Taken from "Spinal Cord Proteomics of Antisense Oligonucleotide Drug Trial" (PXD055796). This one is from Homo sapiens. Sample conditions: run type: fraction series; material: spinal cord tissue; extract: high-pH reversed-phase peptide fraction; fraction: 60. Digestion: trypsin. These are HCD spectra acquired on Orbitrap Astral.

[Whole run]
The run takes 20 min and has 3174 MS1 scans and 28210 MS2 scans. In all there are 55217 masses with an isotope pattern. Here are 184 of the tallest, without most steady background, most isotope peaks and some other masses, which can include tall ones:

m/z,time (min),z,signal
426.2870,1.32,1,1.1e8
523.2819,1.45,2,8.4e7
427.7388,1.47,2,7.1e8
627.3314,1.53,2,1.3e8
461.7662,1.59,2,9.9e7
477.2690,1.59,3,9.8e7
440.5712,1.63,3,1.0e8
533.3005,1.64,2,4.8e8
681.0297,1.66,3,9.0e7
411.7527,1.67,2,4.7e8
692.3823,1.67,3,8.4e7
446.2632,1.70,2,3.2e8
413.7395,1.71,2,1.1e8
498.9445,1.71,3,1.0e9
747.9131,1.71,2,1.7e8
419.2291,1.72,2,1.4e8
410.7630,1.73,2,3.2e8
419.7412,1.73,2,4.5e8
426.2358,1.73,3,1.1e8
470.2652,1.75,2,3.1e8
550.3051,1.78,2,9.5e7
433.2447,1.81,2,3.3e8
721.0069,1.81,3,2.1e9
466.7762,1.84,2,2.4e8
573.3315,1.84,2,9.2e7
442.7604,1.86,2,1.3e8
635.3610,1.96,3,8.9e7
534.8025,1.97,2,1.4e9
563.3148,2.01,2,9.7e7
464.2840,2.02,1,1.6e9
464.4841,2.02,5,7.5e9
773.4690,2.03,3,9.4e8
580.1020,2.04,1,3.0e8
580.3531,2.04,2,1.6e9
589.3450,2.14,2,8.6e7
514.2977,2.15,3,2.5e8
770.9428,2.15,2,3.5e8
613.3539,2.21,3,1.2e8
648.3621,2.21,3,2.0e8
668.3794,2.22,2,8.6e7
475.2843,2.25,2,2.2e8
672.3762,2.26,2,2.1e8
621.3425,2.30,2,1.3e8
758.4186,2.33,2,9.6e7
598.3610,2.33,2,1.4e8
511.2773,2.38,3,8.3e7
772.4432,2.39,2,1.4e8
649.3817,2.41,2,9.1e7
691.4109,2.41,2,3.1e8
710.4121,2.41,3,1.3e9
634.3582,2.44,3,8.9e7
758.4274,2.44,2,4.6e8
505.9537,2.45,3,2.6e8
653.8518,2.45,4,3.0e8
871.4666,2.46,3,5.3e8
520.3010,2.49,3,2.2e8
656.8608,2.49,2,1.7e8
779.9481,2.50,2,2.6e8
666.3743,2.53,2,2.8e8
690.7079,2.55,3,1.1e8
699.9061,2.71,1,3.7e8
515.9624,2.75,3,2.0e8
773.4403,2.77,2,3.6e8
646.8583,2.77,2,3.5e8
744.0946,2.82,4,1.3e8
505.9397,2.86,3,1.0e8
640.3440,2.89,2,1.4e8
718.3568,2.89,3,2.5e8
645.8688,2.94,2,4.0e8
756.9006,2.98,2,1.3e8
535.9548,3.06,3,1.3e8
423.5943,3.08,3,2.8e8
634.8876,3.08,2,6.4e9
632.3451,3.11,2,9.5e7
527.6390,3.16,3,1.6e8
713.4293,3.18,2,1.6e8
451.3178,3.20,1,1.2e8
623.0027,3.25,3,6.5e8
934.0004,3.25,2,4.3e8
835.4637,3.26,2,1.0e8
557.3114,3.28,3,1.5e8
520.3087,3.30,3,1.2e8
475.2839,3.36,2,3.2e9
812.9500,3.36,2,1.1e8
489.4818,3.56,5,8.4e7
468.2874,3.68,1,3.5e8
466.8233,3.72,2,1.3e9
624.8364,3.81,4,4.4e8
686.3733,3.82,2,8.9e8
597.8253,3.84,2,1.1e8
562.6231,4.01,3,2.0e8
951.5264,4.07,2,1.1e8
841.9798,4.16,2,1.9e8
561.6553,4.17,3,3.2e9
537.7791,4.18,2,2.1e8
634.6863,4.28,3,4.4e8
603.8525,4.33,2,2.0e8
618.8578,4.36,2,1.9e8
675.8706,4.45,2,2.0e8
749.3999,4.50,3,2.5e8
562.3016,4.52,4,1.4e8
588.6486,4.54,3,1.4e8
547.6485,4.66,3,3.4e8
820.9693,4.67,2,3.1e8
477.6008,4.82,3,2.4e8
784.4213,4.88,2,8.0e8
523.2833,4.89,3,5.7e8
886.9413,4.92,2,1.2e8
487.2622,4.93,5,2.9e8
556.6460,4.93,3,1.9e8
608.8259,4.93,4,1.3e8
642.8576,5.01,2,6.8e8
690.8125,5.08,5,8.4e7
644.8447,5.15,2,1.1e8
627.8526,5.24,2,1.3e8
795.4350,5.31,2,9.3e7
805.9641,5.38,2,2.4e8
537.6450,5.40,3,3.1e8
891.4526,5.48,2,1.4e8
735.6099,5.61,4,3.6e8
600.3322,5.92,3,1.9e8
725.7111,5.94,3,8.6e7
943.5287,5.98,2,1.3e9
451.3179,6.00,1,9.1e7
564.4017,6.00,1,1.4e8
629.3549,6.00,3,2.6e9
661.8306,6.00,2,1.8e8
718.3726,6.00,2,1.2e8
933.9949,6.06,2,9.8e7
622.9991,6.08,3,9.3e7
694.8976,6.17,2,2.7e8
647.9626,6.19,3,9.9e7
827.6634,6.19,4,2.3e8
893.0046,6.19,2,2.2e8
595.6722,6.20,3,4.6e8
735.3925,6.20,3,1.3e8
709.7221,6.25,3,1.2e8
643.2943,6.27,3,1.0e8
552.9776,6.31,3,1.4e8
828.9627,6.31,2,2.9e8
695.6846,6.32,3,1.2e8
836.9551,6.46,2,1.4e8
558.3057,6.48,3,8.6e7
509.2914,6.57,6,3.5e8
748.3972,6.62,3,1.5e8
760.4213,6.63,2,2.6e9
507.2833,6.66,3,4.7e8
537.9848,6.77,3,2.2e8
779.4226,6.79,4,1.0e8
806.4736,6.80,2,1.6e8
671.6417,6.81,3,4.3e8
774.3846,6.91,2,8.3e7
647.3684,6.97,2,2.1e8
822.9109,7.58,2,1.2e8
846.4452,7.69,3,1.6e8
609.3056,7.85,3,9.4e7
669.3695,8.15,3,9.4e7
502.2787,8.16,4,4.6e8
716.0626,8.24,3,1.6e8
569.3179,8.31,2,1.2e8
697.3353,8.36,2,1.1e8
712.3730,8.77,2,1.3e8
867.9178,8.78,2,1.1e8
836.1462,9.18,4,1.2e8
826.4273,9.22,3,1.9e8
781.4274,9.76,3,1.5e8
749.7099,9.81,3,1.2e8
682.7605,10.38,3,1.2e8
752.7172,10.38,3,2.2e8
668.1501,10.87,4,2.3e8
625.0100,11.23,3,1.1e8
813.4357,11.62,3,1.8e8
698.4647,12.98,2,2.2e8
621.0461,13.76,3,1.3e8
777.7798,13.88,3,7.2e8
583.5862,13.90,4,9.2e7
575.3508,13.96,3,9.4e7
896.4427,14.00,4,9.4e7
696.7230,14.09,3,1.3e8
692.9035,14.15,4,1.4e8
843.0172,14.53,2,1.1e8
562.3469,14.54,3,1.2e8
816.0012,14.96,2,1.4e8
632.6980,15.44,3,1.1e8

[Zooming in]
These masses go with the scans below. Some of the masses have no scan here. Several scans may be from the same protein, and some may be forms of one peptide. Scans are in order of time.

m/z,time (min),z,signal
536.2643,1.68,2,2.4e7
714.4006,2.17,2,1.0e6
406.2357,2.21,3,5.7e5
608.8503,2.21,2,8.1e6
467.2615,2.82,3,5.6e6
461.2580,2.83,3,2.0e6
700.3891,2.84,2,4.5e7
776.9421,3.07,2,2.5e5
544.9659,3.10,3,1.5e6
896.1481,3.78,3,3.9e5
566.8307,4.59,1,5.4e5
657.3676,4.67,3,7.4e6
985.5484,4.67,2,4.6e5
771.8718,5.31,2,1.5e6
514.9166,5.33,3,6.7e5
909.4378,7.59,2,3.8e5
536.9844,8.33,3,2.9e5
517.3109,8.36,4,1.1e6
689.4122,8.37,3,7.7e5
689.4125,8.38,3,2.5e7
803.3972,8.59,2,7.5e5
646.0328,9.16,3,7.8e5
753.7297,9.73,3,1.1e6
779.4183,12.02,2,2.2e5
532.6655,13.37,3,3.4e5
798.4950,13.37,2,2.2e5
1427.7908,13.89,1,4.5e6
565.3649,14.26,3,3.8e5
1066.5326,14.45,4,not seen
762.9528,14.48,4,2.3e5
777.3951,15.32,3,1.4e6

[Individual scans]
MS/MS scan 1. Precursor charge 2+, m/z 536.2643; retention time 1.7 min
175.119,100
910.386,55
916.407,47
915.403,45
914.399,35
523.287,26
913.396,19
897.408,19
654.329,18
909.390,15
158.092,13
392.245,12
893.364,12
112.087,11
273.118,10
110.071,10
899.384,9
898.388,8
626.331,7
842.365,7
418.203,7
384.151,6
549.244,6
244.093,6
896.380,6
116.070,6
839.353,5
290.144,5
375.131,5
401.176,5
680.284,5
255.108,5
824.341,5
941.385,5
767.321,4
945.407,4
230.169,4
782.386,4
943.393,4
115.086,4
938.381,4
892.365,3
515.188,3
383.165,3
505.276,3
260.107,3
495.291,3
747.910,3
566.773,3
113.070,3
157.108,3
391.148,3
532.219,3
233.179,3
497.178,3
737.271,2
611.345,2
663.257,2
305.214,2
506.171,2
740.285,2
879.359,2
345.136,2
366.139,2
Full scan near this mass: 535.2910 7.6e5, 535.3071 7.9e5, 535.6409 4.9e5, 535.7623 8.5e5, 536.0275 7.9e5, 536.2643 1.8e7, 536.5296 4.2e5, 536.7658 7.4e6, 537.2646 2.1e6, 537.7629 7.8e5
Annotation: [(112.087, "Imm-R-NH3"), (157.108, "y1-H2O"), (158.092, "y1-NH3"), (175.119, "y1"), (244.093, "int(GAD)"), (260.107, "int(MGA)"), (273.118, "y2-NH3"), (290.144, "y2"), (305.214, "whole tag"), (375.131, "int(MGAD)"), (391.148, "int(MMGA)"), (392.245, "b1"), (401.176, "y4-NH3"), (418.203, "y4"), (495.291, "a2"), (505.276, "b2-H2O"), (523.287, "b2"), (532.219, "y5-NH3"), (549.244, "y5"), (626.331, "a3"), (654.329, "b3"), (663.257, "y6-NH3"), (680.284, "y6"), (782.386, "b5"), (897.408, "b6")]
Proposed peptide: [TMTpro]-SMMGADR (0.55); [TMTpro]-MSMGADR (0.15)

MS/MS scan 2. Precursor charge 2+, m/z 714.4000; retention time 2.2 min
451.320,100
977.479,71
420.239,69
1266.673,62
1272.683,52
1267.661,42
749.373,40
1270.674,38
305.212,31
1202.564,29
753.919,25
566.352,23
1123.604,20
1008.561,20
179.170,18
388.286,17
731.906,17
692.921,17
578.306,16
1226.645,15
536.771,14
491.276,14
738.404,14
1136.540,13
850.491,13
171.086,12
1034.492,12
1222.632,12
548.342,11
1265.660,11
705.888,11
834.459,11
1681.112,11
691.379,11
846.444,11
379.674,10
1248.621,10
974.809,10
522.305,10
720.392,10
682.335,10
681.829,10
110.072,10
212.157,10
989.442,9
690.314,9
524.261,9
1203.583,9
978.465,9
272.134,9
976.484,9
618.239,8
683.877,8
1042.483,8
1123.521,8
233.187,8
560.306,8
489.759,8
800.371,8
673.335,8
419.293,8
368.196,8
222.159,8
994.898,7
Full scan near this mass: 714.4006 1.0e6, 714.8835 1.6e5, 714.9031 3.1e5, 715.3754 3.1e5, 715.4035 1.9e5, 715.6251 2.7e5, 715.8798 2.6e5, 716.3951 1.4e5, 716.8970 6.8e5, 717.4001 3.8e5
Annotation: [(305.212, "whole tag"), (420.239, "b1"), (451.320, "y1"), (491.276, "b2"), (548.342, "y2-H2O"), (560.306, "b3-H2O"), (566.352, "y2"), (578.306, "b3"), (705.888, "p-NH3²⁺"), (749.373, "b5"), (850.491, "y5"), (977.479, "b7"), (1008.561, "y7")]
Proposed peptide: [TMTpro]-DASGNLDK[TMTpro] (0.99)

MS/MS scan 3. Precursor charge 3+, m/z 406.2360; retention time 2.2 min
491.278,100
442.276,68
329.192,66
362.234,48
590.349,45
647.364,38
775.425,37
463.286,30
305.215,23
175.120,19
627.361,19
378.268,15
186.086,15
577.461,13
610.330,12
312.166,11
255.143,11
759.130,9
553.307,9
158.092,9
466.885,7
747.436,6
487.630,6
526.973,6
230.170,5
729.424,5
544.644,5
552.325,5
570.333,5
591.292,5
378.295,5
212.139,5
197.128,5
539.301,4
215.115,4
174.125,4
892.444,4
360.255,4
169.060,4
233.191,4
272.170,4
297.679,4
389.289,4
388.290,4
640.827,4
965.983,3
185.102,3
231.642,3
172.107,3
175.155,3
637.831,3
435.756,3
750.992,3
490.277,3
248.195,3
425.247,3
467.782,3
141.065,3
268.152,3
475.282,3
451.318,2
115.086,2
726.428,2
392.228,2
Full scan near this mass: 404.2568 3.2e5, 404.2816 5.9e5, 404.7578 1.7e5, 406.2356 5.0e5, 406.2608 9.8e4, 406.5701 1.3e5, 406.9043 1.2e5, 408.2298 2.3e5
Annotation: [(158.092, "y1-NH3"), (175.120, "y1"), (186.086, "int(GQ)"), (255.143, "y2-NH3"), (272.170, "y2"), (305.215, "whole tag"), (312.166, "y3-NH3"), (329.192, "y3"), (362.234, "b1"), (425.247, "y4-NH3"), (442.276, "y4"), (463.286, "a2"), (491.278, "b2"), (553.307, "y5-NH3"), (570.333, "y5"), (590.349, "b3"), (610.330, "y6-NH3"), (627.361, "y6"), (647.364, "b4"), (726.428, "y7"), (775.425, "b5")]
Proposed peptide: [TMTpro]-GEVGQIGPR (0.99)

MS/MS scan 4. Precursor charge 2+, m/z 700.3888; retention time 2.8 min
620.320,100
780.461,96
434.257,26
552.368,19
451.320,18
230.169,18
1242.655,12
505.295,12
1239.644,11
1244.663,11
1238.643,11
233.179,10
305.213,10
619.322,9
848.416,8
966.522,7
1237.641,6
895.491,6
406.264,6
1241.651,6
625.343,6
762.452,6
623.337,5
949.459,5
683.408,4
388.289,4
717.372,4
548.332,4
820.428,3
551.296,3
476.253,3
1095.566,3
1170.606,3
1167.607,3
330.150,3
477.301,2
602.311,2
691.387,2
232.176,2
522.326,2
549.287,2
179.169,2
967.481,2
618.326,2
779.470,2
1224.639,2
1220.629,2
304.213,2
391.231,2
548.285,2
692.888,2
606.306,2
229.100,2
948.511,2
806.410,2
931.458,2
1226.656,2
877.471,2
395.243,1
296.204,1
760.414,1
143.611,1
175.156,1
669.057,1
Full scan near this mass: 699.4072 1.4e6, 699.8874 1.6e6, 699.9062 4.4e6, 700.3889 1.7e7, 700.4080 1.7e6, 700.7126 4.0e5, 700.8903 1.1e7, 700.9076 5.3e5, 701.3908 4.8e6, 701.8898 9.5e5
Annotation: [(229.100, "int(PM)"), (305.213, "whole tag"), (330.150, "int(PMT)"), (406.264, "a1"), (434.257, "b1"), (451.320, "y1"), (477.301, "a2"), (505.295, "b2"), (552.368, "y2"), (602.311, "b3-H2O"), (620.320, "b3"), (683.408, "y3"), (691.387, "p-H2O²⁺"), (717.372, "b4"), (762.452, "y4-H2O"), (780.461, "y4"), (848.416, "b5"), (877.471, "y5-H2O"), (895.491, "y5"), (931.458, "b6-H2O"), (948.511, "y6-H2O"), (949.459, "b6"), (966.522, "y6")]
Proposed peptide: [TMTpro]-EADPMTK[TMTpro] (0.99)

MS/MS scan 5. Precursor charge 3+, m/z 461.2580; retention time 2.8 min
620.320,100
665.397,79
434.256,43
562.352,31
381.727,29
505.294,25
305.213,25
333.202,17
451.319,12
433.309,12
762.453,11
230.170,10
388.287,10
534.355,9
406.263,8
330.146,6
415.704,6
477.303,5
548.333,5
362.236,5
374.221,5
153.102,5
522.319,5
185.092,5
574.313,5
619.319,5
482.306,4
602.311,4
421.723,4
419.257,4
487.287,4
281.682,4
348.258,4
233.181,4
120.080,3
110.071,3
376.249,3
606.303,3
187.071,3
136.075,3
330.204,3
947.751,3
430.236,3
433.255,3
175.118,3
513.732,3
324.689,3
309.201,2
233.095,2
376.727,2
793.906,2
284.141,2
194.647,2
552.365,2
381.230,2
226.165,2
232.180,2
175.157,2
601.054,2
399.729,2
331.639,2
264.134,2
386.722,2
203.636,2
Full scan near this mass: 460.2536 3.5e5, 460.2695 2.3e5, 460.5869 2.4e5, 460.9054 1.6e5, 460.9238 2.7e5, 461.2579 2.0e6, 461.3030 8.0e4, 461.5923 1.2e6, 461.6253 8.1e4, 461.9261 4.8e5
Against scan 4, this peptide measures about 18.01 Da lighter. The peaks in common include scan 4's b1, b2, b3 and y1. Shifted by that mass: scan 4's y2 to 534.355, y3 to 665.397, y4 to 762.453.
Annotation: [(187.071, "int(AD)"), (226.165, "y1²⁺"), (305.213, "whole tag"), (324.689, "y3-NH3²⁺"), (333.202, "y3²⁺"), (381.727, "y4²⁺"), (406.263, "a1"), (430.236, "y5-H2O²⁺"), (433.309, "y1-H2O"), (434.256, "b1"), (451.319, "y1"), (477.303, "a2"), (487.287, "b2-H2O"), (505.294, "b2"), (534.355, "y2"), (602.311, "b3-H2O"), (620.320, "b3"), (665.397, "y3"), (762.453, "y4")]
Proposed peptide: [TMTpro]-EADPMT[Dehydrated]K[TMTpro] (0.75)

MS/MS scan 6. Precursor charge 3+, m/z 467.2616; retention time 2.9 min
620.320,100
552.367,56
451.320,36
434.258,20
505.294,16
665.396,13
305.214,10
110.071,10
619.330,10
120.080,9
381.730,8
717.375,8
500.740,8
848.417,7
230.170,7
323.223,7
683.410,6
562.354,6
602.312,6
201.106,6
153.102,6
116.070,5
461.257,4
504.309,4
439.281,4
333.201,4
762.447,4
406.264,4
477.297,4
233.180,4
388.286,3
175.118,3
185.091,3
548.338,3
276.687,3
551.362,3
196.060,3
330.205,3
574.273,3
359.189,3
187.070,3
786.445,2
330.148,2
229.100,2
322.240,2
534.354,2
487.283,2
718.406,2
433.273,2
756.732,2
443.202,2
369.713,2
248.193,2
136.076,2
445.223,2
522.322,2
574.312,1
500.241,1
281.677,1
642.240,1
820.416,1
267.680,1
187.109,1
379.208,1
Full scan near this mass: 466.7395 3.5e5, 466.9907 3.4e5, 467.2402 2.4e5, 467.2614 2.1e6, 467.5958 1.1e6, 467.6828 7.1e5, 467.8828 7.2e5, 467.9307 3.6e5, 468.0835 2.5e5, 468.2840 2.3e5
Same neutral mass as scan 4, at another charge and at about the same time. The peaks in common include that scan's b1, b2, b3, b4, b5, y1, y2 and y3.
Annotation: [(187.070, "int(AD)"), (201.106, "int(PM-CO)"), (229.100, "int(PM)"), (267.680, "y2-H2O²⁺"), (276.687, "y2²⁺"), (305.214, "whole tag"), (330.148, "int(PMT)"), (333.201, "y3-H2O²⁺"), (381.730, "y4-H2O²⁺"), (406.264, "a1"), (434.258, "b1"), (451.320, "y1"), (461.257, "p-H2O³⁺"), (477.297, "a2"), (487.283, "b2-H2O"), (505.294, "b2"), (534.354, "y2-H2O"), (552.367, "y2"), (602.312, "b3-H2O"), (620.320, "b3"), (665.396, "y3-H2O"), (683.410, "y3"), (717.375, "b4"), (762.447, "y4-H2O"), (820.416, "a5"), (848.417, "b5")]
Proposed peptide: [TMTpro]-EADPMTK[TMTpro] (0.99)

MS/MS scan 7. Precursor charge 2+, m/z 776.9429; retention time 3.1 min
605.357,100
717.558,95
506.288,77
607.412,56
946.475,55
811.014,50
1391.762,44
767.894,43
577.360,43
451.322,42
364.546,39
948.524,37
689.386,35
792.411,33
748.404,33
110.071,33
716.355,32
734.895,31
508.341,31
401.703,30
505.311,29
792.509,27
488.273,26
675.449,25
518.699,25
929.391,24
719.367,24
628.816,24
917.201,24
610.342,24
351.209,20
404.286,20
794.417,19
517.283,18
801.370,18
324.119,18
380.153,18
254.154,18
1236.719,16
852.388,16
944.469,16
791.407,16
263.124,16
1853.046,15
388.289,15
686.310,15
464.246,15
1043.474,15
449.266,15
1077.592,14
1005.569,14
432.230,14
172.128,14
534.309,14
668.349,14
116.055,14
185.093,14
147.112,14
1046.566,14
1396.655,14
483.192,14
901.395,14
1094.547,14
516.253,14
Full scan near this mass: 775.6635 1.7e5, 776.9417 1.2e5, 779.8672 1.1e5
Annotation: [(451.322, "y1"), (488.273, "b2-H2O"), (506.288, "b2"), (508.341, "y2"), (577.360, "a3"), (605.357, "b3"), (607.412, "y3"), (946.475, "b6"), (948.524, "y6")]
Proposed peptide: [TMTpro]-NSVPEDVGK[TMTpro] (0.98)

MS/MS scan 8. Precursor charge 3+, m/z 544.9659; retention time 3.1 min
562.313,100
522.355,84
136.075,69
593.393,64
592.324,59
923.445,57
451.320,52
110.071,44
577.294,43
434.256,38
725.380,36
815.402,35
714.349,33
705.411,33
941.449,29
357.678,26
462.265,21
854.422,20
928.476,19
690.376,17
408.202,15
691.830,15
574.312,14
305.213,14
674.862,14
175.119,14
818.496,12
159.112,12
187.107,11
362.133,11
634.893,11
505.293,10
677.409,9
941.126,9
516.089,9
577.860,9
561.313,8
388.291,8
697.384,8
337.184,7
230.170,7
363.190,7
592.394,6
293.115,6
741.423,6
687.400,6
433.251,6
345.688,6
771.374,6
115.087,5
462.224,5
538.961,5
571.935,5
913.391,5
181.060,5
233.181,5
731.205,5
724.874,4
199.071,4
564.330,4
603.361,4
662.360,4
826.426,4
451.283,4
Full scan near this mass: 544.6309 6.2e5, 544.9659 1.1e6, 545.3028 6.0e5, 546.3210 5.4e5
Annotation: [(110.071, "Imm-H"), (175.119, "y1"), (305.213, "whole tag"), (357.678, "y6²⁺"), (408.202, "y7²⁺"), (434.256, "b1"), (462.265, "y4"), (505.293, "b2"), (538.961, "p-H2O³⁺"), (564.330, "a3"), (574.312, "b3-H2O"), (577.294, "y5"), (592.324, "b3"), (677.409, "a4"), (687.400, "b4-H2O"), (705.411, "b4"), (714.349, "y6"), (815.402, "y7"), (818.496, "b5"), (928.476, "y8")]
Proposed peptide: [TMTpro]-EASILTHDSSIR (0.99)

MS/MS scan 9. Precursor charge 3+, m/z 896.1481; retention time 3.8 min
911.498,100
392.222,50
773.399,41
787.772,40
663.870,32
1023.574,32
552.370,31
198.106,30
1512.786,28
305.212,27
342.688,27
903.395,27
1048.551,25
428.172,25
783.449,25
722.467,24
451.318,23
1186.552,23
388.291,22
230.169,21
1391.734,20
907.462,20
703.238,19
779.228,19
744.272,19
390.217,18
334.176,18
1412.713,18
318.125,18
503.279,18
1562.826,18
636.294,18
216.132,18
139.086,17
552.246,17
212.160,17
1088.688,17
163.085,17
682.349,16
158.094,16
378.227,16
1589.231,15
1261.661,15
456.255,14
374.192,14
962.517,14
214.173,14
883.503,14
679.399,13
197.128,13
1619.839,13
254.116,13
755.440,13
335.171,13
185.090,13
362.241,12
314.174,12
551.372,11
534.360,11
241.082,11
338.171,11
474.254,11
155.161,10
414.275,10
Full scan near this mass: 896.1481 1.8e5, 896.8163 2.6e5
Annotation: [(305.212, "whole tag"), (334.176, "b3-NH3²⁺"), (342.688, "b3²⁺"), (392.222, "b4²⁺"), (414.275, "a1"), (451.318, "y1"), (456.255, "b5²⁺"), (534.360, "y2-H2O"), (552.370, "y2"), (722.467, "y4"), (755.440, "a4"), (783.449, "b4"), (883.503, "a5"), (911.498, "b5")]
Proposed peptide: [TMTpro]-HQNVQLPREGQEDQ[Deamidated]GLTK[TMTpro] (0.25); [TMTpro]-HQNVQLPREGQ[Deamidated]EDQGLTK[TMTpro] (0.15)

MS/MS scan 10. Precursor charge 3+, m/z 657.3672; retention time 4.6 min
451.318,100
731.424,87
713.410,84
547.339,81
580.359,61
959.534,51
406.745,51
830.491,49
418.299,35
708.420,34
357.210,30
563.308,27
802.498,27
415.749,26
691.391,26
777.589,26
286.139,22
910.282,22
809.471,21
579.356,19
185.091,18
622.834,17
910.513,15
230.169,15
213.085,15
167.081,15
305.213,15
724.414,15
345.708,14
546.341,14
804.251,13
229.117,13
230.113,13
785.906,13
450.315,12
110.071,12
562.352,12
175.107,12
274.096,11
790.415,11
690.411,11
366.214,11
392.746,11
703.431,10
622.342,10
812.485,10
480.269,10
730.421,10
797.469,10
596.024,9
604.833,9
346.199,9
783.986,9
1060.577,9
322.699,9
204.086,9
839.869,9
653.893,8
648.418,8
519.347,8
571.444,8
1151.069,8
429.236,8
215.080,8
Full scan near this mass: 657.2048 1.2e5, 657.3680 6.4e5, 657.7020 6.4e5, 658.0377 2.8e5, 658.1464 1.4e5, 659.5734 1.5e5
Annotation: [(167.081, "int(PS-H2O)"), (185.091, "int(PS)"), (229.117, "int(VE)"), (230.113, "int(TQ)"), (305.213, "whole tag"), (345.708, "y3-H2O²⁺"), (346.199, "y3-NH3²⁺"), (418.299, "b1"), (451.318, "y1"), (519.347, "a2"), (547.339, "b2"), (562.352, "y2-H2O"), (580.359, "y2"), (690.411, "y3-H2O"), (691.391, "y3-NH3"), (703.431, "a4"), (708.420, "y3"), (713.410, "b4-H2O"), (731.424, "b4"), (802.498, "a5"), (809.471, "y4"), (812.485, "b5-H2O"), (830.491, "b5"), (910.513, "y5"), (959.534, "b6"), (1060.577, "b7")]
Proposed peptide: [TMTpro]-IEPSVETTTQEK[TMTpro] (0.99)

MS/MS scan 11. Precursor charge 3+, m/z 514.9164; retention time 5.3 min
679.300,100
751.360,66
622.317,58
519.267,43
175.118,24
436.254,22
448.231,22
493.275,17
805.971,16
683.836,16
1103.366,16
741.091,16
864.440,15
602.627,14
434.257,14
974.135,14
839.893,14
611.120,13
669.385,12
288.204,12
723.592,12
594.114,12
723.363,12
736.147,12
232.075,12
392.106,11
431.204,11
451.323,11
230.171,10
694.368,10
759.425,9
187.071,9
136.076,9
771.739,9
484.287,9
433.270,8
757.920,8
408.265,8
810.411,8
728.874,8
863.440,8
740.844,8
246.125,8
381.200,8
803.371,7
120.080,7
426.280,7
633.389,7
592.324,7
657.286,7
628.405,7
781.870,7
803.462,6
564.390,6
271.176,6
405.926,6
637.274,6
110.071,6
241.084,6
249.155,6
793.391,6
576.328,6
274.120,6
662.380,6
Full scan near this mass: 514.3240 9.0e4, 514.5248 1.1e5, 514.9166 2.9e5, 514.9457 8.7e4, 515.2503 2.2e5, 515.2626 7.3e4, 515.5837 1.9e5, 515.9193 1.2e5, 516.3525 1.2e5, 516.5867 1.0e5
Annotation: [(175.118, "y1"), (187.071, "int(GE)"), (232.075, "int(C[Carbamidomethyl]A)"), (246.125, "int(IC[Carbamidomethyl]-CO)"), (271.176, "y2-NH3"), (274.120, "int(IC[Carbamidomethyl])"), (288.204, "y2"), (392.106, "int(C[Carbamidomethyl]AC[Carbamidomethyl])"), (408.265, "a1"), (431.204, "y3-NH3"), (436.254, "b1"), (448.231, "y3"), (493.275, "b2"), (519.267, "y4"), (622.317, "b3"), (679.300, "y5"), (723.363, "a4"), (751.360, "b4"), (864.440, "b5")]
Proposed peptide: [TMTpro]-MGEEIC[Carbamidomethyl]AC[Carbamidomethyl]IR (0.99)

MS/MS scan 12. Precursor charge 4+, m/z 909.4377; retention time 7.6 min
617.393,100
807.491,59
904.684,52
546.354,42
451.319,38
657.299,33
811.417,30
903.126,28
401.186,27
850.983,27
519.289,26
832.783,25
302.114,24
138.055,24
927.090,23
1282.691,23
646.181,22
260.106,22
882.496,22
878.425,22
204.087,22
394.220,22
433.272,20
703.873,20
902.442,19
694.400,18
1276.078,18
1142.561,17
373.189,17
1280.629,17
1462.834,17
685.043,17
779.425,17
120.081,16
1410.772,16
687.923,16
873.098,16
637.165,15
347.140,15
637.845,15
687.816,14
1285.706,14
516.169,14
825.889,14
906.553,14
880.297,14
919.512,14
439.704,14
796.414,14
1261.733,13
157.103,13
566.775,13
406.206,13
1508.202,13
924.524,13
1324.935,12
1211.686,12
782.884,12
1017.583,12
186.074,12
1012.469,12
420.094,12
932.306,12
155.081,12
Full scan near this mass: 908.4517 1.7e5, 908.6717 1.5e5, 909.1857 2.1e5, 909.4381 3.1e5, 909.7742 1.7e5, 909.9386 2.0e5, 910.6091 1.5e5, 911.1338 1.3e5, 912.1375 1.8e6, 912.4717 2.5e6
Annotation: [(302.114, "int(P[Oxidation]GM)"), (347.140, "int(MQS)"), (401.186, "int(P[Oxidation]GMV)"), (433.272, "b1"), (451.319, "y1"), (546.354, "b2"), (617.393, "b3"), (657.299, "int(P[Oxidation]GMVQQ)"), (694.400, "y3"), (807.491, "y4"), (825.889, "y12-NH3²⁺"), (904.684, "p-NH3⁴⁺"), (906.553, "y5"), (1017.583, "b7")]
Proposed peptide: [TMTpro]-QLAP[Oxidation]GMVQQMQSVC[Carbamidomethyl]SDC[Carbamidomethyl]NGEGEVINEK[TMTpro] as its M+2 isotope (0.65); [TMTpro]-QLAPGM[Oxidation]VQQMQSVC[Carbamidomethyl]SDC[Carbamidomethyl]NGEGEVINEK[TMTpro] as its M+2 isotope (0.20)

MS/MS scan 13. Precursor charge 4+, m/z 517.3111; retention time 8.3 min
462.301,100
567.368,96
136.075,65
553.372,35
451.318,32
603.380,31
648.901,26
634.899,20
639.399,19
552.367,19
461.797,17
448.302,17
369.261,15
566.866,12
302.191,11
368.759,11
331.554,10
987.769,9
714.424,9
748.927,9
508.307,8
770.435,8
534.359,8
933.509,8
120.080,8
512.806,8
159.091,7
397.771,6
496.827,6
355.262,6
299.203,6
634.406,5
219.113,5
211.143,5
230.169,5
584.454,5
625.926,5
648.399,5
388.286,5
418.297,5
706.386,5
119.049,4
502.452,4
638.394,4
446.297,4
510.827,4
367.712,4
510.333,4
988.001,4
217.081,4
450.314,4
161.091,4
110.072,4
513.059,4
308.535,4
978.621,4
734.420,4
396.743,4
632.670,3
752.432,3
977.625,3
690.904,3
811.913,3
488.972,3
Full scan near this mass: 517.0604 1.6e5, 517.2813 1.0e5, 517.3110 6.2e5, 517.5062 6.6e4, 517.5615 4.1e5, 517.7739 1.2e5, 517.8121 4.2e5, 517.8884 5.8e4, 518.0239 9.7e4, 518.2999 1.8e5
Annotation: [(136.075, "Imm-Y"), (159.091, "Imm-W"), (211.143, "int(PL)"), (369.261, "b1²⁺"), (451.318, "y1"), (462.301, "b2²⁺"), (510.827, "b3²⁺"), (512.806, "p-H2O⁴⁺"), (513.059, "p-NH3⁴⁺"), (534.359, "y2-H2O"), (552.367, "y2"), (567.368, "b4²⁺"), (639.399, "y3"), (648.901, "b5²⁺"), (714.424, "b6²⁺"), (748.927, "b7-H2O²⁺"), (752.432, "y4-H2O"), (770.435, "y4"), (933.509, "y5")]
Proposed peptide: [TMTpro]-K[TMTpro]WPLYMSTK[TMTpro] (0.99)

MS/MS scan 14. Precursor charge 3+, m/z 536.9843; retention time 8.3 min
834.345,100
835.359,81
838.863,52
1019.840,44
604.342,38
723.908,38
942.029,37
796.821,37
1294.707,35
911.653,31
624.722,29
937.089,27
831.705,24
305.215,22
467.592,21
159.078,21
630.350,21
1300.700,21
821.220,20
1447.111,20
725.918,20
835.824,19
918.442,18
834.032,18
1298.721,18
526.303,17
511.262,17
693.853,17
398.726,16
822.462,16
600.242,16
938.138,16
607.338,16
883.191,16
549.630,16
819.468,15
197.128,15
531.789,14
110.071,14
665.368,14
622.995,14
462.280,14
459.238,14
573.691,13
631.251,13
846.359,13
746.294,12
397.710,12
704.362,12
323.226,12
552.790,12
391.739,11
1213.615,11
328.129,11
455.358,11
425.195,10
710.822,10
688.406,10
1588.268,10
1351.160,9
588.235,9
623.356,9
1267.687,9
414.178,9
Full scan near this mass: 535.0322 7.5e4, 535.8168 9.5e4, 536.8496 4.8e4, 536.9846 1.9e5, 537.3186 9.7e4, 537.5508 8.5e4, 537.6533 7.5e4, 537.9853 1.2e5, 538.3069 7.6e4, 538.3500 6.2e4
Annotation: no assignments
Proposed peptide: unidentified

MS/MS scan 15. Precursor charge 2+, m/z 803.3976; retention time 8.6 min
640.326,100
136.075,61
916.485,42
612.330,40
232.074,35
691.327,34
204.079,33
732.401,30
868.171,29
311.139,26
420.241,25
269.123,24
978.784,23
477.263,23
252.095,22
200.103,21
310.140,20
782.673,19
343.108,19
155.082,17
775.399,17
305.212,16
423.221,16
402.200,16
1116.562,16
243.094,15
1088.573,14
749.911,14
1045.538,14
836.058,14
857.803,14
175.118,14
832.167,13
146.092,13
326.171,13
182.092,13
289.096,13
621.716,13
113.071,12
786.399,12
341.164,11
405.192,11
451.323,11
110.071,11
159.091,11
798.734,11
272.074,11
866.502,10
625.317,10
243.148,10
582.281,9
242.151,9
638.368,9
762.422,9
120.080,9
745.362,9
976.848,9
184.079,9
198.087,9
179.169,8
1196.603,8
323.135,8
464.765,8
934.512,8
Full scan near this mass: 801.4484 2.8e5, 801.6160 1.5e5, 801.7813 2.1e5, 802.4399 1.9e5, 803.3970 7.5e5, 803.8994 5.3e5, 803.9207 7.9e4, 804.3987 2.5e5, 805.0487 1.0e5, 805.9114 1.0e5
Annotation: no assignments
Proposed peptide: none found

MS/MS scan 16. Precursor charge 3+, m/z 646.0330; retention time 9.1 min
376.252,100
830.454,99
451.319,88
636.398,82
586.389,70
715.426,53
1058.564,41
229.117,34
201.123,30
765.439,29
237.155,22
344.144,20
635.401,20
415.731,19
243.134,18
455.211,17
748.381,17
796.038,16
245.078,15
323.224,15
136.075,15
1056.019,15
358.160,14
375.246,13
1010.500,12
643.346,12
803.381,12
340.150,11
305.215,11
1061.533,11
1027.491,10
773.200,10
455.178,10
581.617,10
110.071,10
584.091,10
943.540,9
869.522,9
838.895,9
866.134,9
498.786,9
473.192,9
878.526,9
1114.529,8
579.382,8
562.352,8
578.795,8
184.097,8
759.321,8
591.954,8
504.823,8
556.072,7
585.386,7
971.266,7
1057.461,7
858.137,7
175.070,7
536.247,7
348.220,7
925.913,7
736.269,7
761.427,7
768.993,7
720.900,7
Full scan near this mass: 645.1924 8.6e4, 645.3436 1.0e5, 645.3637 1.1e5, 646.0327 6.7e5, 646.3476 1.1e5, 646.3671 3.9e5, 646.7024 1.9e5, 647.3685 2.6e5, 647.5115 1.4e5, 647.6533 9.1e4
Annotation: [(201.123, "int(DL-CO)"), (229.117, "int(DL)"), (243.134, "int(IE)"), (245.078, "int(ED)"), (305.215, "whole tag"), (340.150, "int(IED-H2O)"), (344.144, "int(DLD)"), (358.160, "int(IED)"), (376.252, "b1"), (451.319, "y1"), (455.211, "int(PIED)"), (562.352, "y2-NH3"), (579.382, "y2"), (586.389, "b3"), (636.398, "y3"), (715.426, "b4"), (765.439, "y4"), (830.454, "b5"), (878.526, "y5"), (943.540, "b6"), (1058.564, "b7")]
Proposed peptide: [TMTpro]-APIEDLDLEGQK[TMTpro] (0.99)

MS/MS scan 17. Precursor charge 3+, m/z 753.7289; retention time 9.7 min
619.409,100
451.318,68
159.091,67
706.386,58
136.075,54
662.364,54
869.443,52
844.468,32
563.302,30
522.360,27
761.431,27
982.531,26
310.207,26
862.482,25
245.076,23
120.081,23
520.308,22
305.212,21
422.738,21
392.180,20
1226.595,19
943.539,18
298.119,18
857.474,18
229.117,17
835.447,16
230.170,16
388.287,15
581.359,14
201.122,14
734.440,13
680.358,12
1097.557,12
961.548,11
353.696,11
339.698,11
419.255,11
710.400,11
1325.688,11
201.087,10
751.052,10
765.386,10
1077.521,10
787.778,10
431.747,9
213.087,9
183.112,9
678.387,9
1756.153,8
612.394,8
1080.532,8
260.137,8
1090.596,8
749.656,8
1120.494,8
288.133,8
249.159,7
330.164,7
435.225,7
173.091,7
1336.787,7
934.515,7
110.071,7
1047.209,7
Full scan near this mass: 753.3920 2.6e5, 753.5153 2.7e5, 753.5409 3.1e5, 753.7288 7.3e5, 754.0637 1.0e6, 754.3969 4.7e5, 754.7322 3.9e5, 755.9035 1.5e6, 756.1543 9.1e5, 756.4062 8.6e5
Annotation: [(136.075, "Imm-Y"), (159.091, "Imm-W"), (173.091, "int(AE-CO)"), (201.087, "int(AE)"), (201.122, "int(ID-CO)"), (213.087, "int(DP)"), (229.117, "int(ID)"), (245.076, "int(DE)"), (260.137, "int(TW-CO)"), (288.133, "int(TW)"), (305.212, "whole tag"), (310.207, "y3²⁺"), (392.180, "int(YID)"), (419.255, "b1"), (451.318, "y1"), (520.308, "b2"), (522.360, "y2"), (619.409, "y3"), (678.387, "a3"), (706.386, "b3"), (734.440, "y4"), (869.443, "b4"), (934.515, "y6"), (982.531, "b5"), (1080.532, "b6-NH3"), (1097.557, "b6"), (1226.595, "b7"), (1325.688, "b8")]
Proposed peptide: [TMTpro]-NTWYIDEVAEDPAK[TMTpro] (0.99)

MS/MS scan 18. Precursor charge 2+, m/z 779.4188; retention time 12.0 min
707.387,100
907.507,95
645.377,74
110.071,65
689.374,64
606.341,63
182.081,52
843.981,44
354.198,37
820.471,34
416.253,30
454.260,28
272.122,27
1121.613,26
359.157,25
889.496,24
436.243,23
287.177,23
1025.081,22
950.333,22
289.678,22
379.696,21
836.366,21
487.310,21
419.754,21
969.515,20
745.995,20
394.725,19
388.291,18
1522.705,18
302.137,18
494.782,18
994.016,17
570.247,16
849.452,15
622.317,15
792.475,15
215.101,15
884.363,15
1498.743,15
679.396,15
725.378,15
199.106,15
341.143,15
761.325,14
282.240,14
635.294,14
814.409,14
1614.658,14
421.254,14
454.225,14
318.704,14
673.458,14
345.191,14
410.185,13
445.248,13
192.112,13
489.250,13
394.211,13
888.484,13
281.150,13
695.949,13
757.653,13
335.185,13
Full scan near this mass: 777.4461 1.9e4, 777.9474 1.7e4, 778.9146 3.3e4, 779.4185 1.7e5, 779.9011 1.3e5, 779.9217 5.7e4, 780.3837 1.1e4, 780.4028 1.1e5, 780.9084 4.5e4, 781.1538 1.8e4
Annotation: [(182.081, "y1"), (272.122, "int(VDG)"), (281.150, "y2"), (302.137, "int(SVD)"), (359.157, "int(SVDG)"), (606.341, "b3"), (679.396, "a4"), (689.374, "b4-H2O"), (707.387, "b4"), (792.475, "a5"), (820.471, "b5"), (889.496, "b6-H2O"), (907.507, "b6"), (1121.613, "b8")]
Proposed peptide: [TMTpro]-DSVTISVDGVVY (0.99)

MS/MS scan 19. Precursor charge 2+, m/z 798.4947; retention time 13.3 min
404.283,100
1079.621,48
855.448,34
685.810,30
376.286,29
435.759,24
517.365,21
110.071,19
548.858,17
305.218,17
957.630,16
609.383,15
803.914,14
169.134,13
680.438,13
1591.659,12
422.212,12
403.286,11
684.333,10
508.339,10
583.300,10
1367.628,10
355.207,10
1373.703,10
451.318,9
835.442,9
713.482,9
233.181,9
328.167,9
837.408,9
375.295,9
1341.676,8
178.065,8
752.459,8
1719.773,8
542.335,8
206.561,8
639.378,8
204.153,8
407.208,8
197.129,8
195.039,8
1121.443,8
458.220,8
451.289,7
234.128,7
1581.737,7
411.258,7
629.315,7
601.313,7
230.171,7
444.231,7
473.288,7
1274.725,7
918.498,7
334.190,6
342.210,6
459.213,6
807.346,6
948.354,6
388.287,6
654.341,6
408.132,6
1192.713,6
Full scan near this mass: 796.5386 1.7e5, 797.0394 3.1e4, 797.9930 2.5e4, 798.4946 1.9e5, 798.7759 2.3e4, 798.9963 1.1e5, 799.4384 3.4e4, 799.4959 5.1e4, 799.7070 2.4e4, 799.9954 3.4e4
Annotation: [(328.167, "int(PVM)"), (376.286, "a1"), (404.283, "b1"), (451.318, "y1"), (508.339, "y2"), (517.365, "b2"), (629.315, "int(PVMLMG)"), (639.378, "y3"), (713.482, "b4"), (752.459, "y4"), (1079.621, "y7"), (1192.713, "y8")]
Proposed peptide: [TMTpro]-VIPVMLMGK[TMTpro] (0.99)

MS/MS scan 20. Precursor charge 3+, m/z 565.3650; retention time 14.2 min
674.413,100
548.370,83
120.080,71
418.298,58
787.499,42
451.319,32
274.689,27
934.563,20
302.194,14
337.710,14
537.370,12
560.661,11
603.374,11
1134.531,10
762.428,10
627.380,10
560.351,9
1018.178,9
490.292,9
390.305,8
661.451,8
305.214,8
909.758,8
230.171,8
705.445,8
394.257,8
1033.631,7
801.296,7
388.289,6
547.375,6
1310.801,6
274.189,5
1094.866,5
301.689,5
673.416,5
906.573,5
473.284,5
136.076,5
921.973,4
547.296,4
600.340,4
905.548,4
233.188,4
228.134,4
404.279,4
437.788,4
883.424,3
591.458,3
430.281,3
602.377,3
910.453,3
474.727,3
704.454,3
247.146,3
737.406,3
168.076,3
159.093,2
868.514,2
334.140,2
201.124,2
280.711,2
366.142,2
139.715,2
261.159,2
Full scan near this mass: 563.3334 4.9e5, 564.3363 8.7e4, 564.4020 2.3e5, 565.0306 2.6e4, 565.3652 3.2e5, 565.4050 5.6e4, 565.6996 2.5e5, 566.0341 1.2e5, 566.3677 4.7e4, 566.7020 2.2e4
Annotation: [(120.080, "Imm-F"), (261.159, "int(LF)"), (274.689, "y2²⁺"), (305.214, "whole tag"), (451.319, "y1"), (490.292, "b2"), (548.370, "y2"), (603.374, "b3"), (661.451, "y3"), (674.413, "b4"), (787.499, "b5"), (906.573, "a6"), (934.563, "b6"), (1033.631, "b7")]
Proposed peptide: [TMTpro]-NALALFVLPK[TMTpro] (0.99)

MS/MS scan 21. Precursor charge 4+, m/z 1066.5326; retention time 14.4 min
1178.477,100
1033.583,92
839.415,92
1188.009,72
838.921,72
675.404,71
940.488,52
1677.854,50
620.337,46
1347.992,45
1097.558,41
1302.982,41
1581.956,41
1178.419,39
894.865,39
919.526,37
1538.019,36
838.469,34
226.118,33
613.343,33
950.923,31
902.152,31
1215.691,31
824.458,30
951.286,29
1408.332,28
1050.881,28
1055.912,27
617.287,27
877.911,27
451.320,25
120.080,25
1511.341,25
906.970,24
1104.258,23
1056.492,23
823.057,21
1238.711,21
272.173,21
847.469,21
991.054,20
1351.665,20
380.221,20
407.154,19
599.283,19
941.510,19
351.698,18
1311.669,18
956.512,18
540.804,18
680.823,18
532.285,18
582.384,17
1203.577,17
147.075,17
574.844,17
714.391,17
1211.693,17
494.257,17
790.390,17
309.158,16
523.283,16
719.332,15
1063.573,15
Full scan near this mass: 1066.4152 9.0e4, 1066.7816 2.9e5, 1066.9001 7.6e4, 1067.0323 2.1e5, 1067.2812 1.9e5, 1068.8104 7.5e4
Annotation: [(120.080, "Imm-F"), (272.173, "y2"), (613.343, "y5"), (675.404, "b4"), (714.391, "y6"), (790.390, "y15²⁺"), (838.921, "y16²⁺"), (839.415, "y16²⁺ iso1"), (940.488, "y8"), (1063.573, "b8")]
Proposed peptide: [TMTpro]-GLAEPGSFLDYPSTEPQPGPELPPGDGALEPETPMLPR (0.60)

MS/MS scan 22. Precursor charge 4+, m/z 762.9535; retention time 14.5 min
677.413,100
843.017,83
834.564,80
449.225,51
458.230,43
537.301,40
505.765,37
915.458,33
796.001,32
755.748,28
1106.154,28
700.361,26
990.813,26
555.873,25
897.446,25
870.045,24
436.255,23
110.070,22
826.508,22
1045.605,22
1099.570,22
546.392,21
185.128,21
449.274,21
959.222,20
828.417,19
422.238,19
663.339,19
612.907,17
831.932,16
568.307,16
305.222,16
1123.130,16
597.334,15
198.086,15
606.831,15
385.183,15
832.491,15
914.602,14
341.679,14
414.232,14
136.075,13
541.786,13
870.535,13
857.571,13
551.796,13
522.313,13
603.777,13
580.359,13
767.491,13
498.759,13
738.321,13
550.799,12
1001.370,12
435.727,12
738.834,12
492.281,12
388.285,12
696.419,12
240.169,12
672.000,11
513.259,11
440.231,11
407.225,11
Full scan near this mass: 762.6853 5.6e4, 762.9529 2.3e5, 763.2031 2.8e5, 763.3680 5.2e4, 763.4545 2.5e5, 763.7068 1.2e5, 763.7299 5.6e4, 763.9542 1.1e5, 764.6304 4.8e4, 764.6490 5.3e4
Annotation: [(136.075, "Imm-Y"), (436.255, "b1"), (537.301, "b2"), (580.359, "y2"), (677.413, "y3"), (700.361, "b3"), (767.491, "y8²⁺"), (796.001, "y9²⁺"), (828.417, "b4"), (857.571, "int(PTLLK[TMTpro])"), (897.446, "b5-H2O"), (915.458, "b5"), (1099.570, "b7")]
Proposed peptide: [TMTpro]-MTYQSIAIVFGPTLLK[TMTpro]PEK[TMTpro] (0.99)

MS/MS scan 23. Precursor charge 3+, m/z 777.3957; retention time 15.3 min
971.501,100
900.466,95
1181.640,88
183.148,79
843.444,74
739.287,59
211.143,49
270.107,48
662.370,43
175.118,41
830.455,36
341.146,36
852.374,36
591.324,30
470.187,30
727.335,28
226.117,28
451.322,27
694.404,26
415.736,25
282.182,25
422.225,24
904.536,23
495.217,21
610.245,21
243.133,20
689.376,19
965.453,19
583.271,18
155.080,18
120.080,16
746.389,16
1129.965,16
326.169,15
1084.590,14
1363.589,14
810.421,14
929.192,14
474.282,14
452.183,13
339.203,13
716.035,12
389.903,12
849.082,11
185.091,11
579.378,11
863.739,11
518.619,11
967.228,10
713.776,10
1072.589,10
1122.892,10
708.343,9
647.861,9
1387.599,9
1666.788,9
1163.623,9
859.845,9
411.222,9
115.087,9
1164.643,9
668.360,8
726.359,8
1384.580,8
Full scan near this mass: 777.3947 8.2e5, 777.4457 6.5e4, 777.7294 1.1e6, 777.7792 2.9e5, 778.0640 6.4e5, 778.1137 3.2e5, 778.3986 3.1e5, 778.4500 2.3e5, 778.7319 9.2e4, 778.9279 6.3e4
Annotation: [(175.118, "y1"), (185.091, "b2"), (226.117, "int(APG)"), (270.107, "int(PGD)"), (282.182, "int(PLA)"), (339.203, "int(PLAG)"), (341.146, "int(DPQ)"), (422.225, "y7²⁺"), (470.187, "int(PQDE)"), (474.282, "y3"), (495.217, "int(PGDPQ)"), (583.271, "int(PQDEL)"), (591.324, "y11²⁺"), (610.245, "int(PGDPQD)"), (647.861, "y12²⁺"), (689.376, "y5"), (716.035, "y20³⁺"), (746.389, "y6"), (843.444, "y7"), (900.466, "y8"), (971.501, "y9"), (1084.590, "y10"), (1163.623, "y11-H2O"), (1181.640, "y11")]
Proposed peptide: [Acetyl]-AAPGDPQDELLPLAGPGSQWLR (0.99)
Probably co-isolated: [TMTpro]-EVEPALELLEPIDQK[TMTpro]/3 at m/z 777.78, with y1 451.322, y2 579.378, b3 662.370, y3 694.404, b5 830.455, y5 904.536

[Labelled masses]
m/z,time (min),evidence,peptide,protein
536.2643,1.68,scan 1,[TMTpro]-SMMGADR (uncertain),-
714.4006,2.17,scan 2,[TMTpro]-DASGNLDK[TMTpro],DOCK9
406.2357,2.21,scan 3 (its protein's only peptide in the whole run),[TMTpro]-GEVGQIGPR,COL11A1 (rests on one peptide)
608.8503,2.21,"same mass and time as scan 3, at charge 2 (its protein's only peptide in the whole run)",[TMTpro]-GEVGQIGPR,COL11A1 (rests on one peptide)
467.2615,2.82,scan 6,[TMTpro]-EADPMTK[TMTpro],YKT6
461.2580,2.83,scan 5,[TMTpro]-EADPMT[Dehydrated]K[TMTpro] (uncertain),"YKT6, if the peptide is right"
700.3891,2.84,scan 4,[TMTpro]-EADPMTK[TMTpro],YKT6
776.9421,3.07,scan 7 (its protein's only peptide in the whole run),[TMTpro]-NSVPEDVGK[TMTpro],SGTB (rests on one peptide)
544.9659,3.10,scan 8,[TMTpro]-EASILTHDSSIR,FGG
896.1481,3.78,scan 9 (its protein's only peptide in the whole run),[TMTpro]-HQNVQLPREGQEDQ[Deamidated]GLTK[TMTpro] (only a guess),"PTBP1, if the peptide is right (rests on one peptide)"
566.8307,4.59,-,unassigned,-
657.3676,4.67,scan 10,[TMTpro]-IEPSVETTTQEK[TMTpro],RTN1
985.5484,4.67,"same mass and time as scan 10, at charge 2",[TMTpro]-IEPSVETTTQEK[TMTpro],RTN1
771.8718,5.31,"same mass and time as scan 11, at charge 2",[TMTpro]-MGEEIC[Carbamidomethyl]AC[Carbamidomethyl]IR,ACSF2
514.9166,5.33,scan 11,[TMTpro]-MGEEIC[Carbamidomethyl]AC[Carbamidomethyl]IR,ACSF2
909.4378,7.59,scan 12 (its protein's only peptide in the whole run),[TMTpro]-QLAP[Oxidation]GMVQQMQSVC[Carbamidomethyl]SDC[Carbamidomethyl]NGEGEVINEK[TMTpro] as its M+2 isotope (site uncertain),DNAJA2 (rests on one peptide)
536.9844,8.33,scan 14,unassigned,-
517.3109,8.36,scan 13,[TMTpro]-K[TMTpro]WPLYMSTK[TMTpro],IDH2
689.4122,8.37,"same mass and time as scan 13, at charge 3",[TMTpro]-K[TMTpro]WPLYMSTK[TMTpro],IDH2
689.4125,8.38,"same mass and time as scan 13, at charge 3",[TMTpro]-K[TMTpro]WPLYMSTK[TMTpro],IDH2
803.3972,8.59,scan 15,unassigned,-
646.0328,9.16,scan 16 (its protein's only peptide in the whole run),[TMTpro]-APIEDLDLEGQK[TMTpro],TRIO (rests on one peptide)
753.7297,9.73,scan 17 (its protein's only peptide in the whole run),[TMTpro]-NTWYIDEVAEDPAK[TMTpro],CYLD (rests on one peptide)
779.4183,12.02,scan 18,[TMTpro]-DSVTISVDGVVY,STOM
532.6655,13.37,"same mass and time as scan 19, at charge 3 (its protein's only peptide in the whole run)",[TMTpro]-VIPVMLMGK[TMTpro],SLC35B2 (rests on one peptide)
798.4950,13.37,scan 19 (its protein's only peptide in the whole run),[TMTpro]-VIPVMLMGK[TMTpro],SLC35B2 (rests on one peptide)
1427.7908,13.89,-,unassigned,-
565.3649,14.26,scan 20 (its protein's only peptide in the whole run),[TMTpro]-NALALFVLPK[TMTpro],SERPINA7 (rests on one peptide)
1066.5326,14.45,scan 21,[TMTpro]-GLAEPGSFLDYPSTEPQPGPELPPGDGALEPETPMLPR (uncertain),"RTN1, if the peptide is right"
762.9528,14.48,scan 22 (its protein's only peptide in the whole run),[TMTpro]-MTYQSIAIVFGPTLLK[TMTpro]PEK[TMTpro],ARHGAP12 (rests on one peptide)
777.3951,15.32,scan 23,[Acetyl]-AAPGDPQDELLPLAGPGSQWLR,RTN1

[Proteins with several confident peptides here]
- Scans 10 and 23: 2 peptides of Reticulon-1 (RTN1, Q16799). These scans cover residues 2-23 and 288-299 of its 776 residues. Scan 21 may belong here too.